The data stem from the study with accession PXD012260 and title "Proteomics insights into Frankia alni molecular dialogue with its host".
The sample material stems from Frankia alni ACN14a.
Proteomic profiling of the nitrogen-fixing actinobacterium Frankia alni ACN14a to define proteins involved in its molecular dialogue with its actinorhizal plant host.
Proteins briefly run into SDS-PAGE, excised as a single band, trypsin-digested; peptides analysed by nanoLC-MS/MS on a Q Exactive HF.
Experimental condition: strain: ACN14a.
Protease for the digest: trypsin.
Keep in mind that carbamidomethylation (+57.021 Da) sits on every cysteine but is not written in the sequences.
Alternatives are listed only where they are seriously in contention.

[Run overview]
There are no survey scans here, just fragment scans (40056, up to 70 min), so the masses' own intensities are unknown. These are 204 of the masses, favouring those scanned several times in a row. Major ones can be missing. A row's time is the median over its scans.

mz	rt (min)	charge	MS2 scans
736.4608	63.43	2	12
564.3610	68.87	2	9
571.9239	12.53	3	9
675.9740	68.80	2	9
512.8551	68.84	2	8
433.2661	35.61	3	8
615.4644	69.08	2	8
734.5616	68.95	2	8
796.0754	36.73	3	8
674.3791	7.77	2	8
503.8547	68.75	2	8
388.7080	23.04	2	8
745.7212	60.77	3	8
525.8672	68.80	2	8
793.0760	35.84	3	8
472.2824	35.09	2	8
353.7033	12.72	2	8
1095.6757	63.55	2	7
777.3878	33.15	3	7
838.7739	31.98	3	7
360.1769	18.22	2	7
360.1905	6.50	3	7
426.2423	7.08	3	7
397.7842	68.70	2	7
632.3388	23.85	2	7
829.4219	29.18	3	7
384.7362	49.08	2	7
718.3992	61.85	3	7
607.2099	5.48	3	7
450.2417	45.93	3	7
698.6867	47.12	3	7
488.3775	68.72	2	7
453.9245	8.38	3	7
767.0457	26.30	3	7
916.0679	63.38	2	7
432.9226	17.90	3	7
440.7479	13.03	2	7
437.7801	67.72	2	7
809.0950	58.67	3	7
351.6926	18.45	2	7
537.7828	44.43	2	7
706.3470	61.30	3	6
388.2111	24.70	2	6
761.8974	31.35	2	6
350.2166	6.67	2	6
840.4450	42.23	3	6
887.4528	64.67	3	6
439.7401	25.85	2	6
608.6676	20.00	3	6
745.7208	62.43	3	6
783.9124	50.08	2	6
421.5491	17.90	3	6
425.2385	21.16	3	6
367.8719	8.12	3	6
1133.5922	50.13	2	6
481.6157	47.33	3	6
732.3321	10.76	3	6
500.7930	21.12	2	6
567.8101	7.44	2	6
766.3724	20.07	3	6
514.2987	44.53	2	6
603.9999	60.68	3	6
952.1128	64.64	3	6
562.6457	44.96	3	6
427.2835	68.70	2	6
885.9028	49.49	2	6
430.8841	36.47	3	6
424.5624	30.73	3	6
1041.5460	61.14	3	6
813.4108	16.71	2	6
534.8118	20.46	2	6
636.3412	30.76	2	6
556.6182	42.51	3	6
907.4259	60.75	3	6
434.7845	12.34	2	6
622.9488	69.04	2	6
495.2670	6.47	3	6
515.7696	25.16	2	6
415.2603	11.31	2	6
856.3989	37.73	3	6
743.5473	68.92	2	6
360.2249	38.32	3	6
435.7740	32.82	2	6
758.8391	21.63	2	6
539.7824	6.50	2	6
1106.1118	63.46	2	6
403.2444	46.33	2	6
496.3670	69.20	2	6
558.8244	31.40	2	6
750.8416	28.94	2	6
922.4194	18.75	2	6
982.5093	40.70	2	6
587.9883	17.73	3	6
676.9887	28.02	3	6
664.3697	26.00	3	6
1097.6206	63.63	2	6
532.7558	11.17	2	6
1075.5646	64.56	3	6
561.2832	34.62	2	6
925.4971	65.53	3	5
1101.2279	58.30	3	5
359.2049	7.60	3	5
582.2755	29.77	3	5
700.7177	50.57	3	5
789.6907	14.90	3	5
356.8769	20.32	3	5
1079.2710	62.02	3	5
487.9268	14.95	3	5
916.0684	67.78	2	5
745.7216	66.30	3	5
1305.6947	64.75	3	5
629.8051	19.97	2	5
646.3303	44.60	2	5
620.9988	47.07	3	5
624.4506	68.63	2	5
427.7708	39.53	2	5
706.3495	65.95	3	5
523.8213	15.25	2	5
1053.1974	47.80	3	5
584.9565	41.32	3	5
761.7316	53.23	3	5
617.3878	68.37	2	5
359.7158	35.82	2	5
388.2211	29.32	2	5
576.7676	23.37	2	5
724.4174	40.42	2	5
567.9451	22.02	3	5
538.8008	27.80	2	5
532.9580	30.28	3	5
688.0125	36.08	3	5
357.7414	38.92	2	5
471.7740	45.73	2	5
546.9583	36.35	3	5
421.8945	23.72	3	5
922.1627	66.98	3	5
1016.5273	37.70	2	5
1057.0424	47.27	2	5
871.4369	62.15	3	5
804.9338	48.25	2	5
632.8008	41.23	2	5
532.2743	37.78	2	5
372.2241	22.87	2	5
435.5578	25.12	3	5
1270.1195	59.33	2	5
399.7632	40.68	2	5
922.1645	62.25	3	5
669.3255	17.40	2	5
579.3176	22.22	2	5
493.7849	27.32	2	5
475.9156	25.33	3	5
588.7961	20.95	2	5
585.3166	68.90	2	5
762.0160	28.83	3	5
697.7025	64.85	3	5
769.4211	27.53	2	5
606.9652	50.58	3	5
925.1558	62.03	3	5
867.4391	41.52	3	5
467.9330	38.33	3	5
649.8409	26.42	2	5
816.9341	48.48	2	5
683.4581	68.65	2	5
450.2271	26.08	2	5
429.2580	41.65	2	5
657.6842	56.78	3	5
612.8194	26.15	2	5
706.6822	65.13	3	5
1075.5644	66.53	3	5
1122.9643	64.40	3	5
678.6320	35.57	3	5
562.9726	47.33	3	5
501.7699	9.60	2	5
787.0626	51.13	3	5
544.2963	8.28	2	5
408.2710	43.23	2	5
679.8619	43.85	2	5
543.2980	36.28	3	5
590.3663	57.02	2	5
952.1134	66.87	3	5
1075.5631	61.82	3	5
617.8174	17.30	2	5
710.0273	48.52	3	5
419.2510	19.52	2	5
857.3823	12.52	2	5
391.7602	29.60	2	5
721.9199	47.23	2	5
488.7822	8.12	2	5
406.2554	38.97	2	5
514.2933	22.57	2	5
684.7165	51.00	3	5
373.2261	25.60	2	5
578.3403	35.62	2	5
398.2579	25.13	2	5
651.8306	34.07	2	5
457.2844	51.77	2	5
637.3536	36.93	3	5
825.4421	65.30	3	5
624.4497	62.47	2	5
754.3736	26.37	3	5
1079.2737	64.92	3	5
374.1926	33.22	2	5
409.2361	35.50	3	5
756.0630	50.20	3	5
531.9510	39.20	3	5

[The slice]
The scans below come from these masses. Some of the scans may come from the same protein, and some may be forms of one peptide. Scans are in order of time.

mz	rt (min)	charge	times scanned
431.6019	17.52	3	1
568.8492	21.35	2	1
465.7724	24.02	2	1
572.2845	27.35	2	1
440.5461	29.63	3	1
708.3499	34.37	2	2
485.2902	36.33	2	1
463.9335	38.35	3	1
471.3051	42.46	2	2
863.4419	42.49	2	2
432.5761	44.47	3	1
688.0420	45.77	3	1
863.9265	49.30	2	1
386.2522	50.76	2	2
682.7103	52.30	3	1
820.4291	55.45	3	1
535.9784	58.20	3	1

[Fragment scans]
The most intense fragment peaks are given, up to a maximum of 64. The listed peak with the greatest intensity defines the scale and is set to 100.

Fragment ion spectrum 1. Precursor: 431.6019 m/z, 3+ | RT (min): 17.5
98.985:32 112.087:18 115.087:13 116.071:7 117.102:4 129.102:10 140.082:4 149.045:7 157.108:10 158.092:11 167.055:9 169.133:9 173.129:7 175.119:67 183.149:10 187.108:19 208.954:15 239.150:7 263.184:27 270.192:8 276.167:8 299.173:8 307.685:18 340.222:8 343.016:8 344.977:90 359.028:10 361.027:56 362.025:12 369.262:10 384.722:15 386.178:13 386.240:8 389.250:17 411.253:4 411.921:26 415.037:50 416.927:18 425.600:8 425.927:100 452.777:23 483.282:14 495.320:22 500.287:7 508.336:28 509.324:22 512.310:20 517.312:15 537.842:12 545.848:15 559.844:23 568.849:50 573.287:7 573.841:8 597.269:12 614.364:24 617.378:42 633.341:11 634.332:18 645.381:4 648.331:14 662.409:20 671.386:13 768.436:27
Peak annotations: 425.927 is prec-NH3+++, 175.119 is y1+, 568.849 is y10++, 508.336 is b4-NH3+, 768.436 is y7+, 263.184 is b4++, 614.364 is y5+, 452.777 is b8++, 559.844 is b10++, 509.324 is b9++, 512.310 is y9++, 662.409 is b6-NH3+, 307.685 is y5++, 112.087 is immonium R-NH3, 389.250 is y3+, 517.312 is y4+, 384.722 is y7++, 671.386 is y6+, 158.092 is y1-NH3+, 157.108 is y1-H2O+, 369.262 is b3+, 425.600 is prec-H2O+++, 270.192 is b2+, 276.167 is y2+, 299.173 is y5-NH3++, 340.222 is b6++, 500.287 is y4-NH3+
Best match: RLVRPGPQITR, 0.99
From: Coenzyme F420 biosynthesis-associated protein (FRAAL6586, Q0RBH7)

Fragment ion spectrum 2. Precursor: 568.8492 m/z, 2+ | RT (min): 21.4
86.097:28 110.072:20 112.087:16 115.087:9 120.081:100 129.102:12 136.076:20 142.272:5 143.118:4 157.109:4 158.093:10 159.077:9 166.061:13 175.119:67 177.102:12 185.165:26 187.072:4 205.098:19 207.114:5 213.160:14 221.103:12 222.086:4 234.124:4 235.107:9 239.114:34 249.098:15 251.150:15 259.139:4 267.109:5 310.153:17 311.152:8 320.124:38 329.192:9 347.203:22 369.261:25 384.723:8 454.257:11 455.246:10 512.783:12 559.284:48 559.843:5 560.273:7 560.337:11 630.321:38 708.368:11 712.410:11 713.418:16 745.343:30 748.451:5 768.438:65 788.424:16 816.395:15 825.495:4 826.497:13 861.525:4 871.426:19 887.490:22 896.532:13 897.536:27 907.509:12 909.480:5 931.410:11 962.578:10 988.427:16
Relative to scan 1, this peptide measures about 156.10 Da lighter. Shared peaks include that scan's y1+, y7+ and y7++. Shifted by that mass: that scan's b3+ to 213.160 (b2+ here).
Peak annotations: 175.119 is y1+, 768.438 is y7+, 86.097 is immonium L/I, 185.165 is a2+, 369.261 is b3+, 112.087 is immonium R-NH3, 213.160 is b2+, 907.509 is y8-NH3+, 454.257 is y8-NH3++, 560.337 is prec-NH3++, 962.578 is b9+, 158.093 is y1-NH3+, 384.723 is y7++, 559.843 is prec-H2O++, 748.451 is b7+, 259.139 is y2-NH3+, 157.109 is y1-H2O+, 861.525 is b8+
Best match: LVRPGPQITR, 0.98
From: Coenzyme F420 biosynthesis-associated protein (FRAAL6586, Q0RBH7)
Likely also present: THAIGQVVPGR (2+), giving 239.114 is b2+, 310.153 is b3+, 329.192 is y3+, 712.410 is y7+, 825.495 is y8+, 896.532 is y9+

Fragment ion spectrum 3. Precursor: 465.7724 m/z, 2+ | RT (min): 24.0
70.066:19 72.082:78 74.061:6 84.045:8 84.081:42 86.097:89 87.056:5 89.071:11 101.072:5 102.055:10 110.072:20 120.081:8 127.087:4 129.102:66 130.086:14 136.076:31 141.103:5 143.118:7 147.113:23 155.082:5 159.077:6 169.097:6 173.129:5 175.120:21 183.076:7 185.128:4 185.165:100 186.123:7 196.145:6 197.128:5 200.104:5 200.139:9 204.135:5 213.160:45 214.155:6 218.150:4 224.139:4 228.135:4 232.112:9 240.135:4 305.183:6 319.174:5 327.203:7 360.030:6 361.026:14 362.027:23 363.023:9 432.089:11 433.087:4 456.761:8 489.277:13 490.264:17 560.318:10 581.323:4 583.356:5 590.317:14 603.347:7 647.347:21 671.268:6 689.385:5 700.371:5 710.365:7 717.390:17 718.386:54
Peak annotations: 185.165 is a2+, 86.097 is immonium L/I, 72.082 is immonium V, 718.386 is y8+, 213.160 is b2+, 175.120 is y1+, 647.347 is y7+, 489.277 is y5+, 560.318 is y6+, 159.077 is internal AS, 319.174 is y3+, 700.371 is y8-H2O+, 185.128 is internal LA, 228.135 is internal GIG
Best match: VLASAGIGSR, 0.99
From: Pseudouridine synthase (rluB, Q0RNI8)

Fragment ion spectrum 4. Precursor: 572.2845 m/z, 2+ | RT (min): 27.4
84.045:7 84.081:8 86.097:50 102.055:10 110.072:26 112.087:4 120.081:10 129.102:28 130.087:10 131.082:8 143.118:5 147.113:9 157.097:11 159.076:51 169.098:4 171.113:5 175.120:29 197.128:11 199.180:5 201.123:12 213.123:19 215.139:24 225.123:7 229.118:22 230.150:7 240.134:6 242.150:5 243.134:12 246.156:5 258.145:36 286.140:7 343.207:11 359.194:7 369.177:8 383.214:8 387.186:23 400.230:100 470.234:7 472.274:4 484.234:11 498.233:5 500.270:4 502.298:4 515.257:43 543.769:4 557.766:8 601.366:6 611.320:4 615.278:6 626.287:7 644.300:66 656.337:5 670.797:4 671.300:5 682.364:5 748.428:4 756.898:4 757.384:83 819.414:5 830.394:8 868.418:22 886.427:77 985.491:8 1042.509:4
Peak annotations: 400.230 is y4+, 757.384 is y7+, 886.427 is y8+, 644.300 is y6+, 159.076 is b2+, 86.097 is immonium L/I, 515.257 is y5+, 258.145 is b3+, 175.120 is y1+, 129.102 is internal GV-CO, 215.139 is internal EL-CO, 387.186 is b4+, 229.118 is internal VE, 868.418 is y8-H2O+, 243.134 is internal EL, 201.123 is internal VE-CO, 157.097 is internal GV, 343.207 is y3+, 102.055 is immonium E, 369.177 is b4-H2O+, 131.082 is a2+, 985.491 is y9+, 286.140 is internal GVE, 225.123 is internal EL-H2O, 230.150 is a3+, 84.045 is immonium E-H2O, 359.194 is a4+, 626.287 is y6-H2O+, 240.134 is b3-H2O+, 498.233 is y5-NH3+, 246.156 is y2+, 472.274 is a5+, 112.087 is immonium R-NH3, 500.270 is b5+, 1042.509 is y10+, 169.098 is internal PA
Best match: TGVELEDGPAR, 0.99
From: Pseudouridine synthase (rluB, Q0RNI8)

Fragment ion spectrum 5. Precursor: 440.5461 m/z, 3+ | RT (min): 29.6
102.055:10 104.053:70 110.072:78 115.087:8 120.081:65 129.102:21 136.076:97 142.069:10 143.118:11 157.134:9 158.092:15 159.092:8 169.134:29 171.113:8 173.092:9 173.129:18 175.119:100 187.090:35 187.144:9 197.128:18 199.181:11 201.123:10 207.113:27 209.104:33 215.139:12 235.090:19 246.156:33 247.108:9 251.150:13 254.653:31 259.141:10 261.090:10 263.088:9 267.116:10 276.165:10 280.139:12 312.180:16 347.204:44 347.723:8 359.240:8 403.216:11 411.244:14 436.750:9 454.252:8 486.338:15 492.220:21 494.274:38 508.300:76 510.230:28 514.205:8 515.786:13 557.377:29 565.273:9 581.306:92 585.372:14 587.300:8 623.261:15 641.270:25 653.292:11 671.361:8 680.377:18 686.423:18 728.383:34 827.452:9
Peak annotations: 175.119 is y1+, 136.076 is immonium Y, 110.072 is immonium H, 508.300 is y4+, 104.053 is immonium M, 728.383 is y6+, 254.653 is y4++, 235.090 is a2+, 312.180 is y2+, 158.092 is y1-NH3+, 411.244 is y3+, 102.055 is immonium E, 263.088 is b2+, 827.452 is y7+, 671.361 is y5+
Best match: MMETVGYPVHR, 0.99
From: Pseudouridine synthase (rluB, Q0RNI8)

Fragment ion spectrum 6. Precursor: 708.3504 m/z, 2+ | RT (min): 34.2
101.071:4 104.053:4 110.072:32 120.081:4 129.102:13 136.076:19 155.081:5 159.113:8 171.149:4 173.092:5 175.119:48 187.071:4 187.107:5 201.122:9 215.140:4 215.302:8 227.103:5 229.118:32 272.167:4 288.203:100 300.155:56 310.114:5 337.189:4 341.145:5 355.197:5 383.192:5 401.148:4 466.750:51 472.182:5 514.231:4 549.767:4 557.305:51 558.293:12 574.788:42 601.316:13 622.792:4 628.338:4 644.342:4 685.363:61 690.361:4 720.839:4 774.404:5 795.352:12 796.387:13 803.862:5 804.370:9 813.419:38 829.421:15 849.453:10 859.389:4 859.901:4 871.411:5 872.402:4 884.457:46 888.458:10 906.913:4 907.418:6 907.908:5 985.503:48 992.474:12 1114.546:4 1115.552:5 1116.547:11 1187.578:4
Peak annotations: 288.203 is y2+, 685.363 is y7+, 300.155 is b3+, 557.305 is y5+, 985.503 is y10+, 175.119 is y1+, 884.457 is y9+, 813.419 is y8+, 229.118 is b2+, 796.387 is y8-NH3+, 1116.547 is y11+, 201.122 is a2+, 383.192 is internal PGDI, 341.145 is internal APGD, 173.092 is internal TA, 155.081 is internal PG, 859.389 is b9+, 514.231 is b5-H2O+, 187.071 is internal DA, 104.053 is immonium M, 549.767 is y11-H2O++, 628.338 is y6+, 1187.578 is y12+, 101.071 is immonium Q
Best match: IDAMTAQGAPGDIR, 0.99
From: Cytochrome P450 (FRAAL3923, Q0RIU9)

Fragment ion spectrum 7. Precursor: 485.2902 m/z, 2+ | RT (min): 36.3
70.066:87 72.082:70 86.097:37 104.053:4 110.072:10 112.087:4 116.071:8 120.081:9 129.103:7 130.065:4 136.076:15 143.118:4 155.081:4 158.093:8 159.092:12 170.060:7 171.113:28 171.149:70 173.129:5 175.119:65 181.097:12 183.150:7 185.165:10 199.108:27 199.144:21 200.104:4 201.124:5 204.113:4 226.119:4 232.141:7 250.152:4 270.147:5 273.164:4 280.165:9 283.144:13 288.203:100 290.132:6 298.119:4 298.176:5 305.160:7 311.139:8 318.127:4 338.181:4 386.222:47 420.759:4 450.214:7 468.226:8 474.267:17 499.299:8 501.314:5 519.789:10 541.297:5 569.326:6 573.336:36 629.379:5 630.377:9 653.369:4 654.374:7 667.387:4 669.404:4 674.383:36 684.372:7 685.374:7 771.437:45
Peak annotations: 288.203 is y2+, 70.066 is immonium P, 72.082 is immonium V, 171.149 is a2+, 175.119 is y1+, 386.222 is y7++, 771.437 is y7+, 86.097 is immonium L/I, 573.336 is y5+, 674.383 is y6+, 171.113 is internal VA, 199.108 is internal PT, 199.144 is b2+, 474.267 is y4+, 181.097 is internal PT-H2O, 280.165 is internal VPT-H2O, 158.093 is y1-NH3+, 173.129 is internal TV-CO, 298.176 is internal VPT, 201.124 is internal TV, 112.087 is immonium R-NH3, 143.118 is internal VA-CO
Best match: VVPTVADIR, 0.99
From: Coenzyme F420 biosynthesis-associated protein (FRAAL6586, Q0RBH7)

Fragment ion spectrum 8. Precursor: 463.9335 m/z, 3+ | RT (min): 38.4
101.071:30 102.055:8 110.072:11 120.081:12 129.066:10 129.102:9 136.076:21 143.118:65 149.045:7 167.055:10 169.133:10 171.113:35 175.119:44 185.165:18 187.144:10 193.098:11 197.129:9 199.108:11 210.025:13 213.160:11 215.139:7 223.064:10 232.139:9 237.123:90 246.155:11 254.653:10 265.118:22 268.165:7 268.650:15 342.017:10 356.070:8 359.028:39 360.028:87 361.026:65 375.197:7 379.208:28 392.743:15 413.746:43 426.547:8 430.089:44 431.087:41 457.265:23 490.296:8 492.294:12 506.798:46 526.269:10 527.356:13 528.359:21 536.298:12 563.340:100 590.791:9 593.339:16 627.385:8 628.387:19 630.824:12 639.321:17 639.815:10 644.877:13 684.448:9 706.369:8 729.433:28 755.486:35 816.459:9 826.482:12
Peak annotations: 563.340 is y10++, 237.123 is a2+, 506.798 is y9++, 175.119 is y1+, 457.265 is y8++, 265.118 is b2+, 136.076 is immonium Y, 392.743 is y7++, 644.877 is y11++, 102.055 is immonium E, 268.165 is internal GPL
Best match: TYLVEVSGPLRR, 0.99
From: Pseudouridine synthase (rluB, Q0RNI8)

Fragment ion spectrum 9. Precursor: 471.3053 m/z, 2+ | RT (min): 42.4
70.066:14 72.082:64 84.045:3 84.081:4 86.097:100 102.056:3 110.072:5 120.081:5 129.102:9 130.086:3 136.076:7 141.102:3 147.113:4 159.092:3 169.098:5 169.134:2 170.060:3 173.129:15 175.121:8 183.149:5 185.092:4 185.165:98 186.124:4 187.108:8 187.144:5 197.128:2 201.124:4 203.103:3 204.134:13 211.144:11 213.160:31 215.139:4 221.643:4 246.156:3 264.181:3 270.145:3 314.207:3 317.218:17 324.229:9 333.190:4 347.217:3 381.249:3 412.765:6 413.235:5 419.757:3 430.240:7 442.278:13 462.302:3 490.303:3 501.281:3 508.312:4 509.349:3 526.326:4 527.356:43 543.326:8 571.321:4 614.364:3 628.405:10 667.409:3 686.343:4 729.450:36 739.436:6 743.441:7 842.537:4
Peak annotations: 86.097 is immonium L/I, 185.165 is a2+, 72.082 is immonium V, 527.356 is y5+, 729.450 is y7+, 213.160 is b2+, 317.218 is y3+, 70.066 is immonium P, 204.134 is y2+, 211.144 is internal PL, 628.405 is y6+, 129.102 is y1-H2O+, 324.229 is internal PLL, 187.108 is y2-NH3+, 412.765 is y8-H2O++, 183.149 is internal PL-CO, 187.144 is internal LT-CO, 147.113 is y1+, 186.124 is y2-H2O+, 185.092 is internal TT-H2O, 215.139 is internal LT, 842.537 is y8+, 84.081 is immonium K-NH3, 264.181 is y5++, 130.086 is y1-NH3+, 381.249 is internal PLLG, 462.302 is prec-H2O++, 203.103 is internal TT, 314.207 is b3+, 197.128 is internal LT-H2O
Best match: VLTTPLLGK, 0.99
From: Coenzyme F420 biosynthesis-associated protein (FRAAL6586, Q0RBH7)

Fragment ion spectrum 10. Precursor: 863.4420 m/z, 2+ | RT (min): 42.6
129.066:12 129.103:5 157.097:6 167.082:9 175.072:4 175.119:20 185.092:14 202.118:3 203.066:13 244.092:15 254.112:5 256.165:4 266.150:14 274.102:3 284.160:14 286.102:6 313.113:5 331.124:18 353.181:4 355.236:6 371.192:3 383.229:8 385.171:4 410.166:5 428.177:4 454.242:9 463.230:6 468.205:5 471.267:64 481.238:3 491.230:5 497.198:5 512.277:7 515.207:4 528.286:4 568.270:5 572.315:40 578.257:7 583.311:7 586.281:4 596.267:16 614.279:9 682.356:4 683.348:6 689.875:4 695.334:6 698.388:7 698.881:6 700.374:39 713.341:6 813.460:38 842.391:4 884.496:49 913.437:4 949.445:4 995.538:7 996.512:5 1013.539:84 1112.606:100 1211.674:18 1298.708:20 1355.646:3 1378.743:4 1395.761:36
Peak annotations: 1112.606 is y10+, 1013.539 is y9+, 471.267 is y4+, 884.496 is y8+, 572.315 is y5+, 700.374 is y6+, 813.460 is y7+, 1395.761 is y13+, 1298.708 is y12+, 175.119 is y1+, 331.124 is b4+, 1211.674 is y11+, 596.267 is b7-H2O+, 244.092 is b3+, 284.160 is internal PSV, 185.092 is internal SP, 266.150 is internal PSV-H2O, 203.066 is internal DS, 129.066 is b2+, 454.242 is y4-NH3+, 167.082 is internal SP-H2O, 614.279 is b7+, 383.229 is internal PSVV, 583.311 is internal PSVVEA, 698.388 is y13++, 695.334 is b8-H2O+, 683.348 is y6-NH3+, 157.097 is internal SP-CO, 713.341 is b8+, 996.512 is y9-NH3+, 313.113 is b4-H2O+, 410.166 is b5-H2O+, 497.198 is b6-H2O+, 428.177 is b5+, 175.072 is internal DS-CO, 689.875 is y13-NH3++, 586.281 is a7+, 1378.743 is y13-NH3+, 515.207 is b6+, 842.391 is b9+, 274.102 is internal ADS, 371.192 is internal SPSV
Best match: GADSPSVVEALQTPAQR, 0.99
From: Coenzyme F420 biosynthesis-associated protein (FRAAL6586, Q0RBH7)

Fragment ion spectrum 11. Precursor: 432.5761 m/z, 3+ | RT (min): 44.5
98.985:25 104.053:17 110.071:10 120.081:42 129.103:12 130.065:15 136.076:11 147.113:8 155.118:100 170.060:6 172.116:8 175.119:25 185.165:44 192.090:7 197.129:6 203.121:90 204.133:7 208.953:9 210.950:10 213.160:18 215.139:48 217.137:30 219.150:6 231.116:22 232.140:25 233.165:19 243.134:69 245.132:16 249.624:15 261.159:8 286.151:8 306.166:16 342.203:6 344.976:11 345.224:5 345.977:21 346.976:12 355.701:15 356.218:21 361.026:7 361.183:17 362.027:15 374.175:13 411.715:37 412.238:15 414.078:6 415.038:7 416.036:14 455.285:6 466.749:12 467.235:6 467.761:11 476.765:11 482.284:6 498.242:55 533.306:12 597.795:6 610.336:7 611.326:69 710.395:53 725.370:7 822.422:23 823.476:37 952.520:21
Peak annotations: 203.121 is a2+, 611.326 is y5+, 243.134 is internal LE, 498.242 is y4+, 710.395 is y6+, 215.139 is internal LE-CO, 185.165 is internal IV-CO, 823.476 is y7+, 217.137 is internal ML-CO, 232.140 is y2+, 175.119 is y1+, 231.116 is b2+, 356.218 is internal LEI, 952.520 is y8+, 213.160 is internal IV, 104.053 is immonium M, 361.183 is y3+, 245.132 is internal ML, 306.166 is y5++, 355.701 is y6++, 249.624 is y4++, 412.238 is y7++, 374.175 is internal MLE, 533.306 is y9++, 467.761 is y8-H2O++, 476.765 is y8++, 110.071 is immonium H, 342.203 is internal EIV, 455.285 is internal LEIV
Best match: VMLEIVIHEGR, 0.99
From: Pseudouridine synthase (rluB, Q0RNI8)

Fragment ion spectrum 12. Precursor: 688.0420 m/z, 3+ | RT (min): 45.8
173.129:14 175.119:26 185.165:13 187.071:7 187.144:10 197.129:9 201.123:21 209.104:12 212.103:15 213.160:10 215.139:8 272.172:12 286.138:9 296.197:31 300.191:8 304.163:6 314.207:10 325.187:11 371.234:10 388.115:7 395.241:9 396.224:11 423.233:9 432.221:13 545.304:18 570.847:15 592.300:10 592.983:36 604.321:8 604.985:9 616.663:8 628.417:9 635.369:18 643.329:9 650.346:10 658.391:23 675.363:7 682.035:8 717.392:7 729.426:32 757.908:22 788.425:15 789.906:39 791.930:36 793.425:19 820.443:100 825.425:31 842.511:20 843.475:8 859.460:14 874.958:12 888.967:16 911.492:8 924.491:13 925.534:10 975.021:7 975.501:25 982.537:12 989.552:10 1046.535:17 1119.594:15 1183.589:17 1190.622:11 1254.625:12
Peak annotations: 789.906 is y15++, 825.425 is y16++, 296.197 is b3-H2O+, 175.119 is y1+, 975.501 is y9+, 757.908 is y15-CH4SO++, 201.123 is b2+, 793.425 is y16-CH4SO++, 1183.589 is y11+, 1046.535 is y10+, 1119.594 is y11-CH4SO+, 173.129 is a2+, 982.537 is y10-CH4SO+, 1254.625 is y12+, 874.958 is y17++, 272.172 is y2+, 325.187 is internal PNI, 1190.622 is y12-CH4SO+, 396.224 is internal APNI, 650.346 is y19+++, 592.300 is y11++, 314.207 is b3+, 682.035 is prec-H2O+++, 604.321 is internal PNIAHA, 300.191 is internal SLV, 911.492 is y9-CH4SO+, 975.021 is y19++
Best match: LSLVAPNIAHAEATM(ox)GVVPR, 0.99
From: Coenzyme F420 biosynthesis-associated protein (FRAAL6586, Q0RBH7)
Likely also present: GAEEM(ox)LALLQER (2+), giving 304.163 is y2+, 432.221 is y3+, 545.304 is y4+, 658.391 is y5+, 729.426 is y6+, 842.511 is y7+, 989.552 is y8+

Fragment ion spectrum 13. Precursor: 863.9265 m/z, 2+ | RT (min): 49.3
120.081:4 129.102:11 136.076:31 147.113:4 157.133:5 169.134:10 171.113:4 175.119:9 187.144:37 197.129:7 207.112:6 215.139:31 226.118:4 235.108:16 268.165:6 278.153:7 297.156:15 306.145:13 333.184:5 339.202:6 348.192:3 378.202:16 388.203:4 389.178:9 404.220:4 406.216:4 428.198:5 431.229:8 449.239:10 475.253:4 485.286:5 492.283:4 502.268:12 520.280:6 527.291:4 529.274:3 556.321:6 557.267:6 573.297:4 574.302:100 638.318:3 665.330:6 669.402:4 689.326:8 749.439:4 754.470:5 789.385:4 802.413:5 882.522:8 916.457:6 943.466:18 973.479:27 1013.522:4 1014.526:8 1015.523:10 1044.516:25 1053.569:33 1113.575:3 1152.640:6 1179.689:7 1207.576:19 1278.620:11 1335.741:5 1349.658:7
Peak annotations: 574.302 is y5+, 187.144 is a2+, 136.076 is immonium Y, 215.139 is b2+, 973.479 is y9+, 1044.516 is y10+, 1207.576 is y11+, 378.202 is b3+, 235.108 is internal YA, 297.156 is internal PAQ, 306.145 is internal YAA, 502.268 is b5-H2O+, 129.102 is y1-H2O+, 1278.620 is y12+, 449.239 is b4+, 431.229 is b4-H2O+, 689.326 is y6+, 1349.658 is y13+, 278.153 is y2+, 197.129 is b2-H2O+, 207.112 is internal YA-CO, 665.330 is b6-H2O+, 520.280 is b5+, 916.457 is y8+, 428.198 is internal PAQM, 802.413 is y7+, 406.216 is y3+, 492.283 is a5+, 388.203 is y3-H2O+, 147.113 is y1+, 348.192 is internal LYA
Best match: TLYAAYAGNLDPAQMK, 0.99
From: Gamma-glutamylcyclotransferase (FRAAL1205, Q0RRF2)

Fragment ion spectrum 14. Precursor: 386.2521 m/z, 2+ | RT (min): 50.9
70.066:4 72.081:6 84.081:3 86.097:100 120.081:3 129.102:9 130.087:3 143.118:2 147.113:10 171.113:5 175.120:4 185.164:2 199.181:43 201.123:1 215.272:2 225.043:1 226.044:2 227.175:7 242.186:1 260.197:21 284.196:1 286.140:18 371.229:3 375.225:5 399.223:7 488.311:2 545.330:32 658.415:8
Peak annotations: 86.097 is immonium L/I, 199.181 is a2+, 545.330 is y5+, 260.197 is y2+, 286.140 is internal GLD, 147.113 is y1+, 129.102 is y1-H2O+, 658.415 is y6+, 227.175 is b2+, 399.223 is internal LGLD, 375.225 is y3+, 171.113 is internal LG, 84.081 is immonium K-NH3, 130.087 is y1-NH3+, 488.311 is y4+, 143.118 is internal LG-CO, 284.196 is b3+, 242.186 is y2-H2O+
Best match: LLGLDLK, 0.99
From: Coenzyme F420 biosynthesis-associated protein (FRAAL6586, Q0RBH7)

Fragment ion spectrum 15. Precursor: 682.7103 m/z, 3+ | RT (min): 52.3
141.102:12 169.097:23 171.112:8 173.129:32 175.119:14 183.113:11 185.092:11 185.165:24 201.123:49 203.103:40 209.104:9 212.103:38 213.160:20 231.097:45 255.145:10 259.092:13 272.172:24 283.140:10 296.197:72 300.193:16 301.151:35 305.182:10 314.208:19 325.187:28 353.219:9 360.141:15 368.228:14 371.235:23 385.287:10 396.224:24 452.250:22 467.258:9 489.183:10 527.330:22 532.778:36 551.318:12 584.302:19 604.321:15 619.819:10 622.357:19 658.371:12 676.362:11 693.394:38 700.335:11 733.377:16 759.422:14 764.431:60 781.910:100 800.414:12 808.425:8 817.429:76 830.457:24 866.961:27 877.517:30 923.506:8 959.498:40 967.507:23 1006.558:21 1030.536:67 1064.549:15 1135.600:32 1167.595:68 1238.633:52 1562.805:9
Relative to scan 12, this peptide measures about 16.00 Da lighter. Shared peaks include scan 12's b2+, b3+, y1+ and y2+. Moved by the same mass, divided by the ion's charge: scan 12's y9+ to 959.498, y10+ to 1030.536, y11+ to 1167.595, y11++ to 584.302, y12+ to 1238.633.
Peak annotations: 781.910 is y15++, 817.429 is y16++, 296.197 is b3-H2O+, 1167.595 is y11+, 1030.536 is y10+, 1238.633 is y12+, 201.123 is b2+, 959.498 is y9+, 212.103 is internal PN, 173.129 is a2+, 325.187 is internal PNI, 866.961 is y17++, 272.172 is y2+, 396.224 is internal APNI, 185.165 is internal LV-CO, 830.457 is y8+, 169.097 is internal AP, 527.330 is y5+, 213.160 is internal LV, 584.302 is y11++, 314.208 is b3+, 733.377 is y14++, 300.193 is internal SLV, 604.321 is internal PNIAHA, 759.422 is y7+, 175.119 is y1+, 658.371 is y6+, 141.102 is internal AP-CO, 676.362 is y13++, 183.113 is b2-H2O+, 255.145 is y2-NH3+, 619.819 is y12++, 283.140 is internal APN, 209.104 is internal AH, 1562.805 is y15+, 353.219 is internal GVVP, 171.112 is internal VA, 808.425 is y16-H2O++, 923.506 is y18++
Best match: LSLVAPNIAHAEATMGVVPR, 0.99
From: Coenzyme F420 biosynthesis-associated protein (FRAAL6586, Q0RBH7)
Likely also present: TEEELAAAVFGTK (2+), giving 231.097 is b2+, 305.182 is y3+, 360.141 is b3+, 452.250 is y4+, 489.183 is b4+, 551.318 is y5+, 622.357 is y6+, 693.394 is y7+, 764.431 is y8+, 877.517 is y9+, 1006.558 is y10+, 1135.600 is y11+

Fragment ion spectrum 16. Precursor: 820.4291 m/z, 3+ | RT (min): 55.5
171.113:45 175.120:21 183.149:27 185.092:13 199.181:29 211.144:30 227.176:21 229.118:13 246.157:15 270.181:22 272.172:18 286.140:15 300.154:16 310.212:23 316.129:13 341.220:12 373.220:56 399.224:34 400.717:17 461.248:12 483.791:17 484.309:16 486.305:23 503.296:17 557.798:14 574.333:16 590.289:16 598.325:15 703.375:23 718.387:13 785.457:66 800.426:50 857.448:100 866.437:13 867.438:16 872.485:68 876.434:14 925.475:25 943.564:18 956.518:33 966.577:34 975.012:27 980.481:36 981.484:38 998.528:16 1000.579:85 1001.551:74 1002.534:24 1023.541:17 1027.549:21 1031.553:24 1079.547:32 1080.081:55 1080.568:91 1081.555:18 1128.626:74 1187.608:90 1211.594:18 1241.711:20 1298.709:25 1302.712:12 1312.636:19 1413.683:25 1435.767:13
Peak annotations: 1187.608 is y10+, 872.485 is y8+, 785.457 is y7+, 373.220 is y3+, 171.113 is b2+, 399.224 is internal VVAE, 486.305 is y4+, 270.181 is b3+, 175.120 is y1+, 300.154 is internal VAE, 598.325 is b7+, 286.140 is internal SPT, 341.220 is b4+
Best match: AVVAEAGVGGFNTVWESPTTLPTR, 0.90
From: Coenzyme F420 biosynthesis-associated protein (FRAAL6586, Q0RBH7)
Likely also present: LLTTMVNYLEATGGR (2+), giving 227.176 is b2+, 461.248 is y5+, 590.289 is y6+, 703.375 is y7+, 866.437 is y8+, 980.481 is y9+, 1079.547 is y10+

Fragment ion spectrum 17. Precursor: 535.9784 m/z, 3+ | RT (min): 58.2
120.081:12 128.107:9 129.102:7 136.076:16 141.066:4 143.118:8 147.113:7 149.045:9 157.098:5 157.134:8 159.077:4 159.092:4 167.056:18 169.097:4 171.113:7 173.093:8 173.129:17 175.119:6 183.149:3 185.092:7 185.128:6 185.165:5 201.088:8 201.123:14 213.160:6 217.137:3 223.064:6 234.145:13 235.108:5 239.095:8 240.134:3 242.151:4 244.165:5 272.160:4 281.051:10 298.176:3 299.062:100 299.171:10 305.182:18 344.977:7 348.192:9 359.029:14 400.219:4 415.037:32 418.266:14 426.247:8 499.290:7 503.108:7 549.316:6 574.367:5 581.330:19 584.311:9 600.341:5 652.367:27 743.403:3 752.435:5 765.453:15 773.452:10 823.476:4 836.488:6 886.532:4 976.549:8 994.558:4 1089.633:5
Peak annotations: 652.367 is y6+, 581.330 is y5+, 305.182 is y3+, 173.129 is a2+, 136.076 is immonium Y, 765.453 is y7+, 418.266 is y4+, 201.123 is b2+, 234.145 is y2+, 299.171 is internal GIQ, 348.192 is internal LAY, 976.549 is y10-H2O+, 129.102 is y1-H2O+, 499.290 is b5+, 147.113 is y1+, 836.488 is y8+, 752.435 is b8-H2O+, 1089.633 is y11-H2O+, 400.219 is internal TGIQ, 272.160 is internal TGI, 823.476 is b9-H2O+, 994.558 is y10+, 240.134 is b3-H2O+
Best match: VTGIQLGTALAYLASK, 0.99
From: Coenzyme F420 biosynthesis-associated protein (FRAAL6586, Q0RBH7)

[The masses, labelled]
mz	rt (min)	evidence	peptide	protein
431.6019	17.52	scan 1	RLVRPGPQITR	Coenzyme F420 biosynthesis-associated protein (Q0RBH7)
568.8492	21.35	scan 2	LVRPGPQITR	Coenzyme F420 biosynthesis-associated protein (Q0RBH7)
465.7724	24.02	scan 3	VLASAGIGSR	rluB
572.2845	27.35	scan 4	TGVELEDGPAR	rluB
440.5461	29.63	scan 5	MMETVGYPVHR	rluB
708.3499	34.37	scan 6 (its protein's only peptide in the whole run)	IDAMTAQGAPGDIR	Cytochrome P450 (Q0RIU9) (rests on one peptide)
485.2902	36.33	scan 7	VVPTVADIR	Coenzyme F420 biosynthesis-associated protein (Q0RBH7)
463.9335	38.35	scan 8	TYLVEVSGPLRR	rluB
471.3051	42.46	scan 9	VLTTPLLGK	Coenzyme F420 biosynthesis-associated protein (Q0RBH7)
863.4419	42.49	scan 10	GADSPSVVEALQTPAQR	Coenzyme F420 biosynthesis-associated protein (Q0RBH7)
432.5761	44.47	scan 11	VMLEIVIHEGR	rluB
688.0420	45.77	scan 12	LSLVAPNIAHAEATM(ox)GVVPR	Coenzyme F420 biosynthesis-associated protein (Q0RBH7)
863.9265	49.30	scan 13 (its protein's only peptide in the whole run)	TLYAAYAGNLDPAQMK	Gamma-glutamylcyclotransferase (Q0RRF2) (rests on one peptide)
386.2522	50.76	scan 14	LLGLDLK	Coenzyme F420 biosynthesis-associated protein (Q0RBH7)
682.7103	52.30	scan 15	LSLVAPNIAHAEATMGVVPR	Coenzyme F420 biosynthesis-associated protein (Q0RBH7)
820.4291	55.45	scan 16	AVVAEAGVGGFNTVWESPTTLPTR	Coenzyme F420 biosynthesis-associated protein (Q0RBH7)
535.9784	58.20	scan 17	VTGIQLGTALAYLASK	Coenzyme F420 biosynthesis-associated protein (Q0RBH7)

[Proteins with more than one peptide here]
- Scans 1, 2, 7, 9, 10, 12, 14, 15, 16 and 17: 9 peptides of Coenzyme F420 biosynthesis-associated protein (FRAAL6586, Q0RBH7). These scans cover residues 17-27, 81-89, 106-121, 151-170, 234-250, 278-286, 306-312 and 325-348 of its 370 residues.
- Scans 3, 4, 5, 8 and 11: 5 peptides of Pseudouridine synthase (rluB, Q0RNI8). These scans cover residues 20-29, 148-159, 167-177, 191-201 and 208-218 of its 254 residues.